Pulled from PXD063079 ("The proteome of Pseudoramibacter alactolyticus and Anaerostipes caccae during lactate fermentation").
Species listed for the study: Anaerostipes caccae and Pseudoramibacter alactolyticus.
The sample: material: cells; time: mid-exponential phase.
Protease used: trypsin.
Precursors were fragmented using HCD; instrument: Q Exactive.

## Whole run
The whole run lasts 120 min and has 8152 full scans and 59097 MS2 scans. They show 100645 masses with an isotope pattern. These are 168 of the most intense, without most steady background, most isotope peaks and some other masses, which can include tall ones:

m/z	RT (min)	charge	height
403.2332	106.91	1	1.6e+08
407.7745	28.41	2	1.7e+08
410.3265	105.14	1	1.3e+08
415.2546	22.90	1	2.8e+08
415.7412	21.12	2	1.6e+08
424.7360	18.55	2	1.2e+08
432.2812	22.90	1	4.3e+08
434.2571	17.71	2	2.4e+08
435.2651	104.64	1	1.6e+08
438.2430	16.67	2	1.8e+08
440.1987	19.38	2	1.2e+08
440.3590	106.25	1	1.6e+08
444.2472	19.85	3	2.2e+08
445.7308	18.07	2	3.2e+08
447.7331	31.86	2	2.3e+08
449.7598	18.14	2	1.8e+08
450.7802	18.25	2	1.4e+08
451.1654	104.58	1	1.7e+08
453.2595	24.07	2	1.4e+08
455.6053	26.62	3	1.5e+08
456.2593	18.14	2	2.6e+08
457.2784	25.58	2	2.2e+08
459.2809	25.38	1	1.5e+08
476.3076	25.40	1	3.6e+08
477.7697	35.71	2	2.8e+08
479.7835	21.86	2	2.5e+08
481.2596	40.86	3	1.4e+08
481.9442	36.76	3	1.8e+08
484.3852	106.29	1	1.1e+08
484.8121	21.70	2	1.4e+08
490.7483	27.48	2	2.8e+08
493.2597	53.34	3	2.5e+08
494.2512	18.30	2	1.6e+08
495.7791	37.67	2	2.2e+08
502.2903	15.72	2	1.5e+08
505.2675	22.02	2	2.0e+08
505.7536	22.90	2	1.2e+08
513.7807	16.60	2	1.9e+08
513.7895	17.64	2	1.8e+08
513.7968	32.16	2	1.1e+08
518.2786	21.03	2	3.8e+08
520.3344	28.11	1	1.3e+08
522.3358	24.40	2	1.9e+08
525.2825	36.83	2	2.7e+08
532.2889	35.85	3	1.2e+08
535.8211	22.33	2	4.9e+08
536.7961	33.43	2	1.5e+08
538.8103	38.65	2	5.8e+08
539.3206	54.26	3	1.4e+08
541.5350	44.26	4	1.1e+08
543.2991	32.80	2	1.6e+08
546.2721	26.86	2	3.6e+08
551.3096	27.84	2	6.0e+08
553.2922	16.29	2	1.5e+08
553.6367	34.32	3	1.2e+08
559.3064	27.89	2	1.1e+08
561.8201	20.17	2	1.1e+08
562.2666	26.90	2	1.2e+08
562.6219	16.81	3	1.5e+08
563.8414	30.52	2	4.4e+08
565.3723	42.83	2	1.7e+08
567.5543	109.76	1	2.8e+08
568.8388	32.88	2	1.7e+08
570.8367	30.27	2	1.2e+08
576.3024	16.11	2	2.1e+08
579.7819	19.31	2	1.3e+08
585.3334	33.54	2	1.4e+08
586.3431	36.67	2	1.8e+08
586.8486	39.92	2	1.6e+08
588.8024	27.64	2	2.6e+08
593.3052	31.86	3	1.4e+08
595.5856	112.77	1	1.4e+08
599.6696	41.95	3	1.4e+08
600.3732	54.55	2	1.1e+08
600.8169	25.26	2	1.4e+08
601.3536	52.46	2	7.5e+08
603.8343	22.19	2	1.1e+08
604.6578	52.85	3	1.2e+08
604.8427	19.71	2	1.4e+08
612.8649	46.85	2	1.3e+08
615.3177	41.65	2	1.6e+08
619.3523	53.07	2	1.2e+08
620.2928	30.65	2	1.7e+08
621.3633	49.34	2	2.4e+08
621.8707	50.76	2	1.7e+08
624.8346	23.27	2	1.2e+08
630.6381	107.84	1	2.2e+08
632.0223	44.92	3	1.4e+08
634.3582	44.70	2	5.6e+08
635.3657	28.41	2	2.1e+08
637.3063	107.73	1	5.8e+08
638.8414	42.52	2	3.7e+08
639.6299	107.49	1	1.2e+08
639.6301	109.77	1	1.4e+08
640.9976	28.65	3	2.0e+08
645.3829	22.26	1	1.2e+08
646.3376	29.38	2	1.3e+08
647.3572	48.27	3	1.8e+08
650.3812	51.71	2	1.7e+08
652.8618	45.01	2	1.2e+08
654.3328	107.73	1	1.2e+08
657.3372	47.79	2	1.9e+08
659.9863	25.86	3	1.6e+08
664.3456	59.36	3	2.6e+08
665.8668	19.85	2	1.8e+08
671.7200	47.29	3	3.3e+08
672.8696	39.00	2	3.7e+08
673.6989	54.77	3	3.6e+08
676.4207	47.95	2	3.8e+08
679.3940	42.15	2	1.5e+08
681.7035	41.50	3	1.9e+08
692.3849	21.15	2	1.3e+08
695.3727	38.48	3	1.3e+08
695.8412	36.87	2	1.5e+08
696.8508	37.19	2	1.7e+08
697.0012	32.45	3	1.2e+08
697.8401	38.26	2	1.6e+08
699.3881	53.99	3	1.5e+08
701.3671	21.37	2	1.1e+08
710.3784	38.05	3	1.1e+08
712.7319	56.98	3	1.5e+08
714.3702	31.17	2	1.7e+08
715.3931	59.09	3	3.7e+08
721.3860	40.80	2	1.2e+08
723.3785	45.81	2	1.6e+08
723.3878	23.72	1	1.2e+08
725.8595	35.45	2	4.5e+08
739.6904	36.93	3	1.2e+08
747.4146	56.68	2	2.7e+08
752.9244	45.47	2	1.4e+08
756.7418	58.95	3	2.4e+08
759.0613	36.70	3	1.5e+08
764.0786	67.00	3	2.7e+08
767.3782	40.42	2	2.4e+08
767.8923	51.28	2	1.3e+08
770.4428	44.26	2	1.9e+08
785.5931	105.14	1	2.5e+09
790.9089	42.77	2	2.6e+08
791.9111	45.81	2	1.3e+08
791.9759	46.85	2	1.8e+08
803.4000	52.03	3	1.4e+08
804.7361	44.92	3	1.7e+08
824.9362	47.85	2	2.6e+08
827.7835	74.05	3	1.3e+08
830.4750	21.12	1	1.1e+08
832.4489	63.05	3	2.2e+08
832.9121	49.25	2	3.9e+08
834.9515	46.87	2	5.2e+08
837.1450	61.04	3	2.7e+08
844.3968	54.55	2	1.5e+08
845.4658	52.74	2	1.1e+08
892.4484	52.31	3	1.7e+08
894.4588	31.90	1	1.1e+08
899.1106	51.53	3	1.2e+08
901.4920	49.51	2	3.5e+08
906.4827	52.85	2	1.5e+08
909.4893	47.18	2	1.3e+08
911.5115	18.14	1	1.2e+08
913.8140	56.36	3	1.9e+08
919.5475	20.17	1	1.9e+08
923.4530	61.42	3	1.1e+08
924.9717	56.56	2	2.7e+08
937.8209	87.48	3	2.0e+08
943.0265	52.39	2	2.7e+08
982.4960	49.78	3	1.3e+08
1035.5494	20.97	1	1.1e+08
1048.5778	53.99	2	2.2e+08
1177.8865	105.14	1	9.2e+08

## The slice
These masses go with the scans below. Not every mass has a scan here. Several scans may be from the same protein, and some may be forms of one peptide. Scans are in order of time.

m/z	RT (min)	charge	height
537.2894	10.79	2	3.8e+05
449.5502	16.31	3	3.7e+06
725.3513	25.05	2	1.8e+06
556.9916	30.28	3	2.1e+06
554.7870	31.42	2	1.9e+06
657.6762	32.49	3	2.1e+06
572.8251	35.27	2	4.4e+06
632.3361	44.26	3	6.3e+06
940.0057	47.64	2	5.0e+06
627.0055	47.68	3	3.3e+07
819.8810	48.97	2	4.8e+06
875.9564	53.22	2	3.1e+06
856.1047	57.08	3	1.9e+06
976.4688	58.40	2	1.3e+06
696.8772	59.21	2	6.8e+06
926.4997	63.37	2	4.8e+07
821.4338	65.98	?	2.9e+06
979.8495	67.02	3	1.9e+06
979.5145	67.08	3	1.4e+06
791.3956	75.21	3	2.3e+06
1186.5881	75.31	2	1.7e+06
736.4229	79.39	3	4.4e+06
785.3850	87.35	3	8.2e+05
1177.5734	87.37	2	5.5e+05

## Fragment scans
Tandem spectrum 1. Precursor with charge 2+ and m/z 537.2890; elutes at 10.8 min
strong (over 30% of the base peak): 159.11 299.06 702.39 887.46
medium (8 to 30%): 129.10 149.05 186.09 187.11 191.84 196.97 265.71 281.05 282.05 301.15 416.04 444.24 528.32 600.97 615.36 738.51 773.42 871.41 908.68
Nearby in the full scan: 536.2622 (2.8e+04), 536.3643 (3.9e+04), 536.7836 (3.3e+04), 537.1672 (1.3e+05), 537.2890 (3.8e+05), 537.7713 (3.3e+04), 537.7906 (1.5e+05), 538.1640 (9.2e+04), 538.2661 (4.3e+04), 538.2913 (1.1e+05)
Ion assignments:
159.11  a2
702.39  y6
887.46  y8
773.42  y7
444.24  y8^2
301.15  b3
187.11  b2
615.36  y5
528.32  y4
186.09  int(NA)
Candidates:
1. SVNASSPQKR [0.99]
Source protein: Small ribosomal subunit protein uS12 (rpsL, B0MHE7, Anaerostipes caccae)

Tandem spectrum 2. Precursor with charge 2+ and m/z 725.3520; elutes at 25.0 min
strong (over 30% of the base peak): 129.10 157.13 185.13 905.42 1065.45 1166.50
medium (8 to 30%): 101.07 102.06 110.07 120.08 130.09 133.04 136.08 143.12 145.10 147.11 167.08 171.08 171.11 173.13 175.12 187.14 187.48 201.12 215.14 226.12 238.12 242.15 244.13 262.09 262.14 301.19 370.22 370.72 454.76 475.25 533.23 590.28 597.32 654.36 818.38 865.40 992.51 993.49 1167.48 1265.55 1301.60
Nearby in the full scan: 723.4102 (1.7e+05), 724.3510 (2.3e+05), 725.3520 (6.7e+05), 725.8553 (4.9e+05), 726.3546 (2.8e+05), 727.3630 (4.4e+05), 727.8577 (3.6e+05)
Ion assignments:
185.13  b2
1166.50  y10
1065.45  y9
129.10  y1-H2O
905.42  y8
157.13  a2
475.25  y4
143.12  int(AV-CO)
147.11  y1
1265.55  y11
590.28  y5
171.11  int(AV)
262.14  y2
130.09  y1-NH3
173.13  int(VT-CO)
818.38  y7
201.12  int(VT)
262.09  int(TC[Carbamidomethyl])
133.04  imm. C(cam)
533.23  y9^2
244.13  y2-H2O
Candidates:
1. IAVTC[Carbamidomethyl]SDLDNVDK [0.99]
Source protein: Mannitol-specific phosphotransferase enzyme IIA component (ANACAC_01655, B0MDL2, Anaerostipes caccae)

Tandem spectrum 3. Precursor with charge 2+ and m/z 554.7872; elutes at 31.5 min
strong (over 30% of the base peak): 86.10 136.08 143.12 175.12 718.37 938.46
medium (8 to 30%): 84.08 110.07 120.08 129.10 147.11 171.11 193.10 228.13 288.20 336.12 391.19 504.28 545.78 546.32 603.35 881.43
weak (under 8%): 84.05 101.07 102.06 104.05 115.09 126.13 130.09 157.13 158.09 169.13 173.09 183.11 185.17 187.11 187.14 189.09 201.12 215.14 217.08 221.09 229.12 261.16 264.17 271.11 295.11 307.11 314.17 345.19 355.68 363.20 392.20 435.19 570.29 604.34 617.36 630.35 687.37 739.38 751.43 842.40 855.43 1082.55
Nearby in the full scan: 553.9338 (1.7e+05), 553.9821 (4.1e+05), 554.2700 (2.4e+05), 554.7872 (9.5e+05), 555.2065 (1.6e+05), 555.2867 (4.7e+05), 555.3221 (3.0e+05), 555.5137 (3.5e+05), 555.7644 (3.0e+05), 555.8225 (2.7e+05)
Ion assignments:
143.12  a2
86.10  imm. L/I
938.46  y8
718.37  b7
136.08  imm. Y
175.12  y1
171.11  b2
603.35  y5
504.28  y4
193.10  int(GY-CO)
545.78  parent-H2O^2
228.13  b3
881.43  y7
391.19  b4
336.12  int(GYD)
217.08  int(TD)
189.09  int(TD-CO)
363.20  a4
221.09  int(GY)
215.14  int(LT)
435.19  int(GYDV)
187.14  int(LT-CO)
158.09  y1-NH3
Candidates:
1. GIGYDVLTDR [0.99]
Source protein: Chaperonin GroEL (groL, E6MF26, Pseudoramibacter alactolyticus)

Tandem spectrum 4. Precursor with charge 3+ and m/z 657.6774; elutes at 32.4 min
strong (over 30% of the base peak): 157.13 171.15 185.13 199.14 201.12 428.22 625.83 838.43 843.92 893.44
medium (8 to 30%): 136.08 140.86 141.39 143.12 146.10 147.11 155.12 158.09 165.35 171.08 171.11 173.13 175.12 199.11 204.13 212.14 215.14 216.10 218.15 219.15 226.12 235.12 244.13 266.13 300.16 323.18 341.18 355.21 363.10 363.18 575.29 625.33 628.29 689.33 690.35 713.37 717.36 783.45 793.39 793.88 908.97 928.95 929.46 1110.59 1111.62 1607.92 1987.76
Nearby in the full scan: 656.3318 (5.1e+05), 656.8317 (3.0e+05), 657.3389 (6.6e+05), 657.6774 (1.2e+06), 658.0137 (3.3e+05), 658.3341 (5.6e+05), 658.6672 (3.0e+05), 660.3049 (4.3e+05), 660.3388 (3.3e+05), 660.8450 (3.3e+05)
Ion assignments:
185.13  b2
157.13  a2
843.92  y15^2
893.44  y16^2
201.12  y2-NH3
355.21  y3
928.95  y17^2
147.11  y1
1110.59  y10
713.37  y13^2
793.39  y14^2
363.10  int(C[Carbamidomethyl]SD)
218.15  y2
Candidates:
1. IAVTC[Carbamidomethyl]SDLDNVDKIAHAK picked at isotope +1 [0.99]
Source protein: Mannitol-specific phosphotransferase enzyme IIA component (ANACAC_01655, B0MDL2, Anaerostipes caccae)

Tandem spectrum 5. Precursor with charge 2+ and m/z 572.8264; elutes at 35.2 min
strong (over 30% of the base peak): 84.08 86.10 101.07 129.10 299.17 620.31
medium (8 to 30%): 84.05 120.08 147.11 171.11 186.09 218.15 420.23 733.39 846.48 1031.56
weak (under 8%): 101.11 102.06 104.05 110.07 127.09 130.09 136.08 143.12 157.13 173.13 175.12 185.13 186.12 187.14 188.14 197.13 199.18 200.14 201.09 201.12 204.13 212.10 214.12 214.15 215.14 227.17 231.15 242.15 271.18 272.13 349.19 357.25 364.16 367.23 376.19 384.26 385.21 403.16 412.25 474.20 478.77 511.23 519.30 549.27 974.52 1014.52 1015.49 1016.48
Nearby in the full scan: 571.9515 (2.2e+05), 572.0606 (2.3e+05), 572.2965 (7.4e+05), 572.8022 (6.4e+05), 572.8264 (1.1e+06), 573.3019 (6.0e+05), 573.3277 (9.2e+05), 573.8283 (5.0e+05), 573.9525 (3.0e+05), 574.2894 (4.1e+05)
Ion assignments:
86.10  imm. L/I
84.08  imm. K-NH3
129.10  y1-H2O
299.17  b3
101.07  imm. Q
620.31  y6
733.39  y7
846.48  y8
1031.56  y10
147.11  y1
84.05  imm. E-H2O
420.23  y4
171.11  b2
218.15  y2
186.09  int(GQ)
478.77  y9-H2O^2
549.27  y5
272.13  int(AEA)
104.05  imm. M
130.09  y1-NH3
412.25  b4
143.12  a2
271.18  a3
201.12  y2-NH3
349.19  y3
242.15  int(QL)
403.16  int(AEAM)
385.21  int(IAEA)
101.11  imm. K
201.09  int(AE)
200.14  y2-H2O
199.18  int(LI-CO)
227.17  int(LI)
384.26  a4
102.06  imm. E
185.13  int(IA)
157.13  int(IA-CO)
214.15  int(QL-CO)
Candidates:
1. IGQLIAEAMAK [0.99]
Source protein: Chaperonin GroEL (groL, E6MF26, Pseudoramibacter alactolyticus)

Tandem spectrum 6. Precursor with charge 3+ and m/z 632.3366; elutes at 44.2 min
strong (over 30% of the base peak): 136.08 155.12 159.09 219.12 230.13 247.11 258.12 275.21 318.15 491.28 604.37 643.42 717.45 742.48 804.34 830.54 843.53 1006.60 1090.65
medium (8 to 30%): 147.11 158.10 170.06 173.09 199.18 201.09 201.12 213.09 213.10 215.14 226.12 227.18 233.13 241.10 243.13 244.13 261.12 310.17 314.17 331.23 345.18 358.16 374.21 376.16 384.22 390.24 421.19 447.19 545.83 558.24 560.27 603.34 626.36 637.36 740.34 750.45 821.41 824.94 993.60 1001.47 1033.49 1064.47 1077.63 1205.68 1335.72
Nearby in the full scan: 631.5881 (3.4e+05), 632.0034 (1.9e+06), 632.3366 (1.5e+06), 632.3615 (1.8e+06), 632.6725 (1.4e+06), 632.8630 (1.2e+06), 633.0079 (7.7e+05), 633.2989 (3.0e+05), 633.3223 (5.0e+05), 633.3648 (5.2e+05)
Ion assignments:
717.45  y6
219.12  a2
136.08  imm. Y
604.37  y5
1090.65  y9
830.54  y7
491.28  y4
804.34  b7
247.11  b2
275.21  y2
318.15  b3
201.09  int(AE)
1205.68  y10
215.14  int(IT)
545.83  y9^2
147.11  y1
233.13  int(PY-CO)
227.18  int(IL)
740.34  b7-CH4SO
261.12  int(PY)
173.09  int(AE-CO)
390.24  y3
243.13  int(EL)
447.19  b4
199.18  int(IL-CO)
560.27  b5
244.13  int(DK)
345.18  int(TDK)
358.16  int(LED)
993.60  y8
1064.47  b9
374.21  int(PYI)
314.17  int(AEL)
603.34  y10^2
213.09  int(DP)
Candidates:
1. M[Oxidation]VAELEDPYILITDKK picked at isotope +1 [0.90]
Source protein: Chaperonin GroEL (groL, B0MGN8, Anaerostipes caccae)
Probably co-isolated: WAYTVGAAIAIK, 2+, precursor 632.36. Ions: b2 258.12, y3 331.23, b3 421.19, y7 643.42, y8 742.48, y9 843.53, y10 1006.60, y11 1077.63

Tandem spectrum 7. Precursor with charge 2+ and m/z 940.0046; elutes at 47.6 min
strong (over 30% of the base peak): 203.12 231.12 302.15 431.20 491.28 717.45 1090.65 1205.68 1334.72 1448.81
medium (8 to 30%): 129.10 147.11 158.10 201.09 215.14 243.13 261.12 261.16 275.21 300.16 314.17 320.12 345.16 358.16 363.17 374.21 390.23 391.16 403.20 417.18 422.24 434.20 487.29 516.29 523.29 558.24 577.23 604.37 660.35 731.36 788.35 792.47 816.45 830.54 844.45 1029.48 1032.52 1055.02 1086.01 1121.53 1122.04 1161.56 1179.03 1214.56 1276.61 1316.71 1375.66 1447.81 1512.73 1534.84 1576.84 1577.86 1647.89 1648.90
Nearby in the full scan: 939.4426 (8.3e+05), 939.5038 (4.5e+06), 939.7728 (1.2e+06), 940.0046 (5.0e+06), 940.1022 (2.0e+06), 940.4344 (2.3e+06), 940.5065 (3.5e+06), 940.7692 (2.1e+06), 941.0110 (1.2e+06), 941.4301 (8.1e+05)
Ion assignments:
1090.65  y9
203.12  a2
231.12  b2
1334.72  y11
431.20  b4
302.15  b3
1205.68  y10
491.28  y4
717.45  y6
1448.81  y12 isotope
604.37  y5
1447.81  y12
1648.90  y14 isotope
201.09  int(AE)
314.17  int(AEL)
275.21  y2
1647.89  y14
129.10  y1-H2O
358.16  int(LED)
1161.56  b10
374.21  int(PYI)
300.16  int(VAE)
243.13  int(EL)
1576.84  y13
830.54  y7
788.35  b7
403.20  a4
390.23  y3
487.29  int(PYIL)
215.14  int(IT)
1316.71  y11-H2O
147.11  y1
261.12  int(PY)
Candidates:
1. MVAELEDPYILITDKK picked at isotope +1 [0.90]
Source protein: Chaperonin GroEL (groL, B0MGN8, Anaerostipes caccae)

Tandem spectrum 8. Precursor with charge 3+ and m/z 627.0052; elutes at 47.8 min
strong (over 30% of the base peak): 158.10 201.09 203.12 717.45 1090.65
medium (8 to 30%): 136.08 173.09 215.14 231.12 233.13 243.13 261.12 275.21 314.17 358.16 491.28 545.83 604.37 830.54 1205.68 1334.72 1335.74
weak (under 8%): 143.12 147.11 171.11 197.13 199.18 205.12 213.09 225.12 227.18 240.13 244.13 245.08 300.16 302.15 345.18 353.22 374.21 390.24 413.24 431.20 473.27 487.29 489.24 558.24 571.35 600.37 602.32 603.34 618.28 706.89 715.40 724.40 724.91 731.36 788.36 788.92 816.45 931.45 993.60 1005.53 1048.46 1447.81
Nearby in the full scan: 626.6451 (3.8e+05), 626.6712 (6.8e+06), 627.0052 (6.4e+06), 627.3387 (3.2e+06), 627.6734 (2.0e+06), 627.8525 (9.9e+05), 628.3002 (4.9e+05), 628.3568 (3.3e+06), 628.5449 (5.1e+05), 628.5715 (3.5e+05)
Ion assignments:
203.12  a2
1090.65  y9
717.45  y6
201.09  int(AE)
231.12  b2
491.28  y4
1205.68  y10
604.37  y5
830.54  y7
275.21  y2
1334.72  y11
358.16  int(LED)
243.13  int(EL)
545.83  y9^2
215.14  int(IT)
314.17  int(AEL)
136.08  imm. Y
173.09  int(AE-CO)
261.12  int(PY)
233.13  int(PY-CO)
487.29  int(PYIL)
788.36  b7
374.21  int(PYI)
993.60  y8
1447.81  y12
603.34  y10^2
302.15  b3
143.12  int(VA-CO)
390.24  y3
431.20  b4
300.16  int(VAE)
171.11  int(VA)
724.40  y12^2
600.37  int(PYILI)
147.11  y1
345.18  int(TDK)
197.13  int(IT-H2O)
244.13  int(DK)
199.18  int(IL-CO)
489.24  int(DPYI)
1048.46  b9
227.18  int(IL)
245.08  int(ED)
213.09  int(DP)
413.24  int(VAEL)
225.12  int(EL-H2O)
473.27  y4-H2O
788.92  y13^2
715.40  y12-H2O^2
Candidates:
1. MVAELEDPYILITDKK picked at isotope +1 [0.90]
Source protein: Chaperonin GroEL (groL, B0MGN8, Anaerostipes caccae)

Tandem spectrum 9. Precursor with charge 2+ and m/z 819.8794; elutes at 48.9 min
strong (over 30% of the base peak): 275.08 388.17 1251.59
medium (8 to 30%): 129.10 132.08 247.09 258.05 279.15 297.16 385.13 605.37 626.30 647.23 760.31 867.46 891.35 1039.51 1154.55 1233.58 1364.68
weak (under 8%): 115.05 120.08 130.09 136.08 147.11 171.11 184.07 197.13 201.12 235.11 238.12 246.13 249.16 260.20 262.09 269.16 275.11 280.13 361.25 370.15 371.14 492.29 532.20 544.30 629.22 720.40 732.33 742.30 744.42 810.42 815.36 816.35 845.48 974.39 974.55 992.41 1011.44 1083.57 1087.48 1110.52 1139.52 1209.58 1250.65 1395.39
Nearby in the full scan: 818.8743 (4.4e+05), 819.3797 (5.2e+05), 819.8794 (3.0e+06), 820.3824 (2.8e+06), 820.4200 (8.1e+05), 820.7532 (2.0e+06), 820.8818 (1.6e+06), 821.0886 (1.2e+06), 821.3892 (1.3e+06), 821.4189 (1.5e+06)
Ion assignments:
1251.59  y11
275.08  b2
388.17  b3
1039.51  y9
647.23  int(PDGDFD)
1364.68  y12
605.37  y5
258.05  b2-NH3
129.10  y1-H2O
247.09  a2
385.13  int(PDGD)
1154.55  y10
626.30  y11^2
867.46  y7
1233.58  y11-H2O
147.11  y1
492.29  y4
361.25  y3
120.08  imm. F
371.14  b3-NH3
720.40  y6
370.15  b3-H2O
130.09  y1-NH3
532.20  int(PDGDF)
260.20  y2
Candidates:
1. NC[Carbamidomethyl]LPDGDFDLMTLK [0.99]
Source protein: DUF1833 domain-containing protein (ANACAC_00610, B0MAN5, Anaerostipes caccae)

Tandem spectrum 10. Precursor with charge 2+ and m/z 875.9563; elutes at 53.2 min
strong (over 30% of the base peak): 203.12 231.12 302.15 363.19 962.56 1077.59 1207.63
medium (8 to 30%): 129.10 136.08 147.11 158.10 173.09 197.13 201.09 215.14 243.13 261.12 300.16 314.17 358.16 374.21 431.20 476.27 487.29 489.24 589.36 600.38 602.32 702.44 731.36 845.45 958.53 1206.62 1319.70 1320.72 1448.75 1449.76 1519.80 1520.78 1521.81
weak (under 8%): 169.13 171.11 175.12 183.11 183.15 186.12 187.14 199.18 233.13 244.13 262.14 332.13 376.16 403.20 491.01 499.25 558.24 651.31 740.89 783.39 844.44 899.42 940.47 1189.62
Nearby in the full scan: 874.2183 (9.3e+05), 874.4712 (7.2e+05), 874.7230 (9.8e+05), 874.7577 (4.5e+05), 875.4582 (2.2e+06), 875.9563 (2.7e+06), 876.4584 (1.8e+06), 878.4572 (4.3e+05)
Ion assignments:
203.12  a2
962.56  y8
231.12  b2
1077.59  y9
1207.63  y10 isotope
363.19  y3
302.15  b3
1206.62  y10
431.20  b4
589.36  y5
1319.70  y11
1519.80  y13
476.27  y4
201.09  int(AE)
136.08  imm. Y
314.17  int(AEL)
129.10  y1-H2O
374.21  int(PYI)
215.14  int(IT)
1449.76  y12 isotope
487.29  int(PYIL)
173.09  int(AE-CO)
243.13  int(EL)
300.16  int(VAE)
1448.75  y12
358.16  int(LED)
147.11  y1
261.12  int(PY)
702.44  y6
197.13  int(IT-H2O)
600.38  int(PYILI)
489.24  int(DPYI)
171.11  int(VA)
403.20  a4
262.14  y2
244.13  y2-H2O
233.13  int(PY-CO)
187.14  int(IT-CO)
Candidates:
1. MVAELEDPYILITDK picked at isotope +1 [0.90]
Source protein: Chaperonin GroEL (groL, B0MGN8, Anaerostipes caccae)

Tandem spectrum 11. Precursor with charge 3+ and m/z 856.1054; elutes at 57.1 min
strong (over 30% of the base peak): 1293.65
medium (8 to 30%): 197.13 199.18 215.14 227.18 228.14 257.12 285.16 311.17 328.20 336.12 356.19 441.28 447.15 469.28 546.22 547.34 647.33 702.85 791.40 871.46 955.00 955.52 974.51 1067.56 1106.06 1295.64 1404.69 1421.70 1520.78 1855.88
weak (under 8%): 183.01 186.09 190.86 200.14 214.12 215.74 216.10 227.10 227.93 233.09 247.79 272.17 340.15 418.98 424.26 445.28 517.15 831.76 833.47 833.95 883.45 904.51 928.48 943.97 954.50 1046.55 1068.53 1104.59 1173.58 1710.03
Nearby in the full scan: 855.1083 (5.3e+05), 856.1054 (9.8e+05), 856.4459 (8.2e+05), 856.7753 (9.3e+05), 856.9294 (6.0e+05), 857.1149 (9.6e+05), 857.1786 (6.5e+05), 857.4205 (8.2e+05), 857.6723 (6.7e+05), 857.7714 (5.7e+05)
Ion assignments:
1293.65  y10
1421.70  y11
199.18  int(LI-CO)
227.18  int(LI)
547.34  y4
356.19  b5
1520.78  y12
328.20  a5
257.12  b4
1067.56  y8
441.28  a6
285.16  int(AGGV)
1404.69  y11-NH3
469.28  b6
647.33  y10^2
791.40  y6
1106.06  y18^2
1855.88  y15
336.12  int(N[Deamidated]GY)
702.85  y11-NH3^2
228.14  int(VQ)
883.45  b10
200.14  y3-NH3^2
214.12  int(GGV)
186.09  int(AGG)
227.10  int(PE)
Candidates:
1. AAGGVLIEN[Deamidated]GYVQPEYLEDMLKR [0.95]
Source protein: Mannitol-specific phosphotransferase enzyme IIA component (ANACAC_01655, B0MDL2, Anaerostipes caccae)

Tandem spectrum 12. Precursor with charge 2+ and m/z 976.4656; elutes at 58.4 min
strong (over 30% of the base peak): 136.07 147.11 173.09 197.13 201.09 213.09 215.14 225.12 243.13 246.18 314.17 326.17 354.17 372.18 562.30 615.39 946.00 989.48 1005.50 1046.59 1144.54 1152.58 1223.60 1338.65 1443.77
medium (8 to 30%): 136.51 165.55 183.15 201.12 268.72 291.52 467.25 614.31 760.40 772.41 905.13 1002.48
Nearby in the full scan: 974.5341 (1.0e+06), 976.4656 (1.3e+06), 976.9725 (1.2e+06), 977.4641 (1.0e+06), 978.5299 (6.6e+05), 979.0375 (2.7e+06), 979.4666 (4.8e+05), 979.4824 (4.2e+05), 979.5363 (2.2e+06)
Ion assignments:
215.14  a2
243.13  b2
354.17  b3-H2O
372.18  b3
1152.58  y10
1005.50  y9
147.11  y1
225.12  b2-H2O
1223.60  y11
1338.65  y12
615.39  y6
246.18  y2
467.25  b4-H2O
614.31  b5
Candidates:
1. EIELEDAFENM[Oxidation]GAQIVK [0.45]
2. EIELEDAFENM[Oxidation]GAQLVK [0.45]
The sequence fits with Ile and with Leu.
Source protein: Chaperonin GroEL (groL, E6MF26, Pseudoramibacter alactolyticus)

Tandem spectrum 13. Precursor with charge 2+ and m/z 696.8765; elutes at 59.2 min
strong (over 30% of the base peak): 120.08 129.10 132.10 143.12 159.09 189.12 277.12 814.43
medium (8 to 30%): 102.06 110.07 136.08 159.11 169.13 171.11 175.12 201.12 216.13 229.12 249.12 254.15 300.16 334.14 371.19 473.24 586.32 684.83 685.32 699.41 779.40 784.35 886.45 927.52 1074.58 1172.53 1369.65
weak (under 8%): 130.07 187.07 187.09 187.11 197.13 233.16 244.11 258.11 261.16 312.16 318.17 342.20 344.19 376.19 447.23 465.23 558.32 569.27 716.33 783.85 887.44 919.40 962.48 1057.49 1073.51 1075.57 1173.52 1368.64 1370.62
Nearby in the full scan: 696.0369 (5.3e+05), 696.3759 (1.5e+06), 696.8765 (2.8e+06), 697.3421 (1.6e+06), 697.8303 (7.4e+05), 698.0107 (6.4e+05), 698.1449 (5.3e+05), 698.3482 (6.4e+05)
Ion assignments:
120.08  imm. F
132.10  y1
189.12  y2
814.43  b7
927.52  b8
102.06  imm. E
300.16  y3-H2O
586.32  b5
699.41  b6
371.19  int(QEI)
334.14  int(FEG)
216.13  b2
1074.58  b9
473.24  b4
171.11  y2-H2O
376.19  int(DIF)
342.20  int(ILD)
447.23  y4-H2O
318.17  y3
344.19  b3
465.23  y4
Candidates:
1. SKQEILDIFEGI picked at isotope +1 [0.99]
Source protein: Mannitol-specific phosphotransferase enzyme IIA component (ANACAC_01655, B0MDL2, Anaerostipes caccae)

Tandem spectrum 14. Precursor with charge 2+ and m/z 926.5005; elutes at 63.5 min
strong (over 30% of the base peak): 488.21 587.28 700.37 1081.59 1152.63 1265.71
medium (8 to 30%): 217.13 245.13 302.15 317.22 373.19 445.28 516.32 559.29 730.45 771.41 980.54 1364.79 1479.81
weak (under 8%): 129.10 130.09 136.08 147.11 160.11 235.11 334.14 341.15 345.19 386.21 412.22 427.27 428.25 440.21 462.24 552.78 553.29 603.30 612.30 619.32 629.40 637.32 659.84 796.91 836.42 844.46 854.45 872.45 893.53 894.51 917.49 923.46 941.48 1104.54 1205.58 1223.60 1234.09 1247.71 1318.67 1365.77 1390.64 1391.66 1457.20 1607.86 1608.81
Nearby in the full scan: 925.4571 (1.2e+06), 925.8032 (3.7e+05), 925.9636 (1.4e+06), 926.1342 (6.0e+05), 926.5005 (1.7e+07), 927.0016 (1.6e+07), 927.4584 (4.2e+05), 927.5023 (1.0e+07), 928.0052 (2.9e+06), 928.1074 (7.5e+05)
Ion assignments: none
Candidates: unidentified

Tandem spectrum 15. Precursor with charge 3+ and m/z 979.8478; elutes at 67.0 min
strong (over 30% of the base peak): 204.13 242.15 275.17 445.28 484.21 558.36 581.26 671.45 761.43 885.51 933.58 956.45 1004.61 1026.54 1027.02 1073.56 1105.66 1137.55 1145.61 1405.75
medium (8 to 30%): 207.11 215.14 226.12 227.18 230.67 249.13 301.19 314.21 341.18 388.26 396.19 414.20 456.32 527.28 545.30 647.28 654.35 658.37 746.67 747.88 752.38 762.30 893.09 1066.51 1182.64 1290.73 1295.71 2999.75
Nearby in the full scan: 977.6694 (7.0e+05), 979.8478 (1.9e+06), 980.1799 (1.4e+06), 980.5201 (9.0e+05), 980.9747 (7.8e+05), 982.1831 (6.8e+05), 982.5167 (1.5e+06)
Ion assignments:
933.58  y9
445.28  y5
558.36  y6
484.21  int(PDGVD)
885.51  b9
671.45  y7
275.17  y3
1105.66  y11
1405.75  y14
204.13  y2
242.15  int(GIA)
1004.61  y10
545.30  b6
1290.73  y13
658.37  b7
527.28  b6-H2O
414.20  b5-H2O
388.26  y4
314.21  int(ISL)
Candidates:
1. SSGISLLQVPDGVDYDGQTAYVIIGIAGK picked at isotope +1 [0.98]
Source protein: Mannitol-specific phosphotransferase enzyme IIA component (ANACAC_01655, B0MDL2, Anaerostipes caccae)

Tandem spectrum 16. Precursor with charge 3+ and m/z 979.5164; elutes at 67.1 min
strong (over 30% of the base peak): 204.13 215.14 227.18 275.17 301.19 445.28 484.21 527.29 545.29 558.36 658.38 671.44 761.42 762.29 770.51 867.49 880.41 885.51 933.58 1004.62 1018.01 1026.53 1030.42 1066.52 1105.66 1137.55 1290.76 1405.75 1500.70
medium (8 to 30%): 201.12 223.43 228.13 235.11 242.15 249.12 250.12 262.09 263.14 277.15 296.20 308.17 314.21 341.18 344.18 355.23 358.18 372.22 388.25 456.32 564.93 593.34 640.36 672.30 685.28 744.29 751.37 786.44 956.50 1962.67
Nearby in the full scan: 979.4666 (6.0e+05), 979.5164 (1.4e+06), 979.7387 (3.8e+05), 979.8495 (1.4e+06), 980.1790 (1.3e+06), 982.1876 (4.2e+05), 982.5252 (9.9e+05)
Ion assignments:
671.44  y7
933.58  y9
1105.66  y11
445.28  y5
275.17  y3
885.51  b9
1026.53  y20^2
484.21  int(PDGVD)
558.36  y6
1004.62  y10
545.29  b6
770.51  y8
1290.76  y13
227.18  int(LL)
867.49  b9-H2O
204.13  y2
527.29  b6-H2O
1018.01  y20-NH3^2
658.38  b7
786.44  b8
296.20  int(ISL-H2O)
355.23  int(LLQ)
242.15  int(LQ)
640.36  b7-H2O
201.12  int(IS)
314.21  int(ISL)
388.25  y4
228.13  int(QV)
235.11  int(AY)
263.14  int(YV)
Candidates:
1. SSGISLLQVPDGVDYDGQTAYVIIGIAGK [0.99]
Source protein: Mannitol-specific phosphotransferase enzyme IIA component (ANACAC_01655, B0MDL2, Anaerostipes caccae)

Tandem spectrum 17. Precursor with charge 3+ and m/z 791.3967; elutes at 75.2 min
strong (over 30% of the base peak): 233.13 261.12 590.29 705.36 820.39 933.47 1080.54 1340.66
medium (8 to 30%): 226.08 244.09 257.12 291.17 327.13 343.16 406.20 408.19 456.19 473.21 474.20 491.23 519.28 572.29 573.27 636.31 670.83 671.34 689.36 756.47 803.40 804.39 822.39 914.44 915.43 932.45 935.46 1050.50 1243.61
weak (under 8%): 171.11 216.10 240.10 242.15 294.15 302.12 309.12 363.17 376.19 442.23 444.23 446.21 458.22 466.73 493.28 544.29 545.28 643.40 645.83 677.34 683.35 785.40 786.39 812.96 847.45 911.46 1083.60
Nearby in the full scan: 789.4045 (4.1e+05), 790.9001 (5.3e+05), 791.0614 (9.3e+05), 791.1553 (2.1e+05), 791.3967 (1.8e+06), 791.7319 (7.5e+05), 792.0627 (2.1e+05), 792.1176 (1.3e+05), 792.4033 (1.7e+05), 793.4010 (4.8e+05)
Ion assignments:
1340.66  y11
1080.54  y9
233.13  int(PY-CO)
820.39  y7
590.29  b5
705.36  y6
261.12  int(PY)
933.47  y8
915.43  b8-NH3
671.34  y11^2 isotope
689.36  b6
408.19  int(PYF)
1243.61  y10
573.27  b5-NH3
932.45  b8
406.20  y4
914.44  b8-H2O
636.31  int(PYFID)
803.40  b7
244.09  int(NE)
291.17  y3
226.08  int(NE-H2O)
474.20  b4-NH3
343.16  int(VNE)
257.12  b2
519.28  y5
572.29  b5-H2O
822.39  int(PYFIDW)
327.13  b3-NH3
473.21  b4-H2O
491.23  b4
670.83  y11^2
442.23  int(VVNE)
785.40  parent-NH3^3
786.39  b7-NH3
240.10  b2-NH3
376.19  int(FID)
216.10  int(QS)
302.12  int(DW)
Candidates:
1. QQSFVVNEVPYFIDWIDGSK picked at isotope +1 [0.99]
Source protein: DUF1833 domain-containing protein (ANACAC_00610, B0MAN5, Anaerostipes caccae)

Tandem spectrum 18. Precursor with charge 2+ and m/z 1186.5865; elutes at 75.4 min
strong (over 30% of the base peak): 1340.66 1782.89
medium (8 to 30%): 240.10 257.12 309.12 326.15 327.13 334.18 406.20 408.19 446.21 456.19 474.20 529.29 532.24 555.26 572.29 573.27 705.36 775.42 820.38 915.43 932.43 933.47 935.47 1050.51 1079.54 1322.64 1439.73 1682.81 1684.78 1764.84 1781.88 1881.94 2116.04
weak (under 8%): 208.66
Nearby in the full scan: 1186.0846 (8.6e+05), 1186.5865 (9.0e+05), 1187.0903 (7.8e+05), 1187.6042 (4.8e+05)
Ion assignments:
1340.66  y11
1782.89  y15 isotope
573.27  b5-NH3
705.36  y6
474.20  b4-NH3
1781.88  y15
933.47  y8
915.43  b8-NH3
1682.81  y14
408.19  int(PYF)
820.38  y7
1439.73  y12
257.12  b2
1322.64  y11-H2O
406.20  y4
240.10  b2-NH3
1764.84  y15-NH3
334.18  int(SFV)
572.29  b5-H2O
327.13  b3-NH3
326.15  b3-H2O
Candidates:
1. QQSFVVNEVPYFIDWIDGSK picked at isotope +1 [0.90]
Source protein: DUF1833 domain-containing protein (ANACAC_00610, B0MAN5, Anaerostipes caccae)

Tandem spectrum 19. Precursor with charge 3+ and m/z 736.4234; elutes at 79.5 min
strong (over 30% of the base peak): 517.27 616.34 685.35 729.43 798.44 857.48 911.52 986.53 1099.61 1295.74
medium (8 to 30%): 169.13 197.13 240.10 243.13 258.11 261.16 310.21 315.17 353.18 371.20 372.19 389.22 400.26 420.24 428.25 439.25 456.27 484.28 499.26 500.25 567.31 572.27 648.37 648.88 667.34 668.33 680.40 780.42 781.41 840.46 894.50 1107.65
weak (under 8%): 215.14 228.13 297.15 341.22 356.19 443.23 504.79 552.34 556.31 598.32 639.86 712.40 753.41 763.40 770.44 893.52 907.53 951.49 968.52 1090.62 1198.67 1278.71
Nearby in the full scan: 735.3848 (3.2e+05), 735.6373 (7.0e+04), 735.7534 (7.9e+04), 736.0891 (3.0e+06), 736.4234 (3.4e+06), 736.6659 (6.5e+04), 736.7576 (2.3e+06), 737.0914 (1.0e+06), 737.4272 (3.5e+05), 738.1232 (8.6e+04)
Ion assignments:
616.34  y6
798.44  b7
729.43  y7
685.35  b6
911.52  b8
986.53  y9
1099.61  y10
517.27  y5
857.48  y8
1295.74  y12
197.13  int(PV)
371.20  int(IQE)
389.22  y4
781.41  b7-NH3
500.25  y5-NH3
169.13  int(PV-CO)
894.50  b8-NH3
840.46  y8-NH3
668.33  b6-NH3
372.19  y4-NH3
310.21  int(LPV)
439.25  int(PVLE)
567.31  int(PVLEQ)
261.16  y3
243.13  int(EI)
258.11  int(QE)
680.40  int(PVLEQI)
1107.65  b10
315.17  b3
240.10  int(QE-H2O)
780.42  b7-H2O
484.28  int(IQEI)
648.88  y12^2 isotope
353.18  int(IQE-H2O)
648.37  y12^2
428.25  b4
667.34  b6-H2O
400.26  a4
968.52  y9-H2O
556.31  b5
893.52  b8-H2O
770.44  a7
1090.62  b10-NH3
1278.71  y12-NH3
215.14  int(EI-CO)
639.86  y12-NH3^2
297.15  b3-H2O
712.40  y7-NH3
356.19  int(NIQ)
443.23  int(SNIQ)
341.22  int(QIV)
228.13  int(NI)
1198.67  y11
Candidates:
1. ISNIQEILPVLEQIVQQGGK picked at isotope +1 [0.99]
Source protein: Chaperonin GroEL (groL, E6MF26, Pseudoramibacter alactolyticus)

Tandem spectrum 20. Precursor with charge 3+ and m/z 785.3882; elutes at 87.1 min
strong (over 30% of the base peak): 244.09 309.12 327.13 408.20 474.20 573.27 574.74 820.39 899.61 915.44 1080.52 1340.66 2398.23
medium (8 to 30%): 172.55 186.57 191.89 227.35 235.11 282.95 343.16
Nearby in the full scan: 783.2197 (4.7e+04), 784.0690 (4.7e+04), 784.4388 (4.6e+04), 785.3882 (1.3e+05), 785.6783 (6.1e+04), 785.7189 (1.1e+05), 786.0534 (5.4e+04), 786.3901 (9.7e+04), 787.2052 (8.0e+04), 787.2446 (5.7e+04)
Ion assignments:
1340.66  y11
820.39  y7
327.13  b3
474.20  b4
244.09  int(NE)
573.27  b5
408.20  int(PYF)
309.12  b3-H2O
343.16  int(VNE)
235.11  int(SF)
Candidates:
1. [Gln->pyro-Glu]-QQSFVVNEVPYFIDWIDGSK [0.90]
Source protein: DUF1833 domain-containing protein (ANACAC_00610, B0MAN5, Anaerostipes caccae)

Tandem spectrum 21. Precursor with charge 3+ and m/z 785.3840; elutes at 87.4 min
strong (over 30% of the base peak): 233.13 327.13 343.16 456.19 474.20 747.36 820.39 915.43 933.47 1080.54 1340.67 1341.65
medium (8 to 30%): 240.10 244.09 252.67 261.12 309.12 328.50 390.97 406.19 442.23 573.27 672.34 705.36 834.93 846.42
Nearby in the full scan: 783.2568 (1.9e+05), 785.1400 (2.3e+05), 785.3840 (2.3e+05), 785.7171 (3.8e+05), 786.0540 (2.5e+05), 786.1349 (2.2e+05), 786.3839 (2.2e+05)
Same precursor as scan 20 and at about the same time. The peaks in common include scan 20's b3, b4, b5 and y7.
Ion assignments:
474.20  b4
456.19  b4-H2O
327.13  b3
933.47  y8
233.13  int(PY-CO)
915.43  b8
1080.54  y9
820.39  y7
343.16  int(VNE)
442.23  int(VVNE)
672.34  b6
261.12  int(PY)
573.27  b5
705.36  y6
406.19  y4
244.09  int(NE)
309.12  b3-H2O
240.10  b2
Candidates:
1. [Gln->pyro-Glu]-QQSFVVNEVPYFIDWIDGSK [0.99]
Source protein: DUF1833 domain-containing protein (ANACAC_00610, B0MAN5, Anaerostipes caccae)

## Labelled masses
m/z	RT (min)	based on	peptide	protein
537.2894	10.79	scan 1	SVNASSPQKR	rpsL
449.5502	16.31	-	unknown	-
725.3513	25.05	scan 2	IAVTC[Carbamidomethyl]SDLDNVDK	Mannitol-specific phosphotransferase enzyme IIA component (B0MDL2)
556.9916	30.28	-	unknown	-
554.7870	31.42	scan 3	GIGYDVLTDR	groL
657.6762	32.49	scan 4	IAVTC[Carbamidomethyl]SDLDNVDKIAHAK picked at isotope +1	Mannitol-specific phosphotransferase enzyme IIA component (B0MDL2)
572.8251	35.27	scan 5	IGQLIAEAMAK	groL
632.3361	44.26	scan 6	M[Oxidation]VAELEDPYILITDKK picked at isotope +1	groL
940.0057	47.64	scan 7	MVAELEDPYILITDKK picked at isotope +1	groL
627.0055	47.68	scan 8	MVAELEDPYILITDKK picked at isotope +1	groL
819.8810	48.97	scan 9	NC[Carbamidomethyl]LPDGDFDLMTLK	DUF1833 domain-containing protein (B0MAN5)
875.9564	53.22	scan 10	MVAELEDPYILITDK picked at isotope +1	groL
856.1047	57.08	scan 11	AAGGVLIEN[Deamidated]GYVQPEYLEDMLKR	Mannitol-specific phosphotransferase enzyme IIA component (B0MDL2)
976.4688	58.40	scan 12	EIELEDAFENM[Oxidation]GAQIVK (I or L uncertain)	groL
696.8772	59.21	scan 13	SKQEILDIFEGI picked at isotope +1	Mannitol-specific phosphotransferase enzyme IIA component (B0MDL2)
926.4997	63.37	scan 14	unknown	-
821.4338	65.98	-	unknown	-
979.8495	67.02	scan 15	SSGISLLQVPDGVDYDGQTAYVIIGIAGK picked at isotope +1	Mannitol-specific phosphotransferase enzyme IIA component (B0MDL2)
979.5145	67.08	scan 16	SSGISLLQVPDGVDYDGQTAYVIIGIAGK	Mannitol-specific phosphotransferase enzyme IIA component (B0MDL2)
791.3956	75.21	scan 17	QQSFVVNEVPYFIDWIDGSK picked at isotope +1	DUF1833 domain-containing protein (B0MAN5)
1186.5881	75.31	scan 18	QQSFVVNEVPYFIDWIDGSK picked at isotope +1	DUF1833 domain-containing protein (B0MAN5)
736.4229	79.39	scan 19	ISNIQEILPVLEQIVQQGGK picked at isotope +1	groL
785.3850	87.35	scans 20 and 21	[Gln->pyro-Glu]-QQSFVVNEVPYFIDWIDGSK	DUF1833 domain-containing protein (B0MAN5)
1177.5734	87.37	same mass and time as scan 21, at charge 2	[Gln->pyro-Glu]-QQSFVVNEVPYFIDWIDGSK	DUF1833 domain-containing protein (B0MAN5)

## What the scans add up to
- Scans 2, 4, 11, 13, 15 and 16: 5 peptides of Mannitol-specific phosphotransferase enzyme IIA component (ANACAC_01655, B0MDL2, Anaerostipes caccae). These scans cover residues 27-49, 76-104 and 115-144 of its 144 residues.
- Scans 3, 5, 12 and 19: 4 peptides of Chaperonin GroEL (groL, E6MF26, Pseudoramibacter alactolyticus). These scans cover residues 58-74, 156-166, 225-244 and 474-483 of its 542 residues.
- Scans 6, 7, 8 and 10: 2 peptides of Chaperonin GroEL (groL, B0MGN8, Anaerostipes caccae). These scans cover residues 209-224 of its 542 residues.
- Scans 9, 17, 18, 20 and 21: 2 peptides of DUF1833 domain-containing protein (ANACAC_00610, B0MAN5, Anaerostipes caccae). These scans cover residues 115-128 and 136-155 of its 155 residues.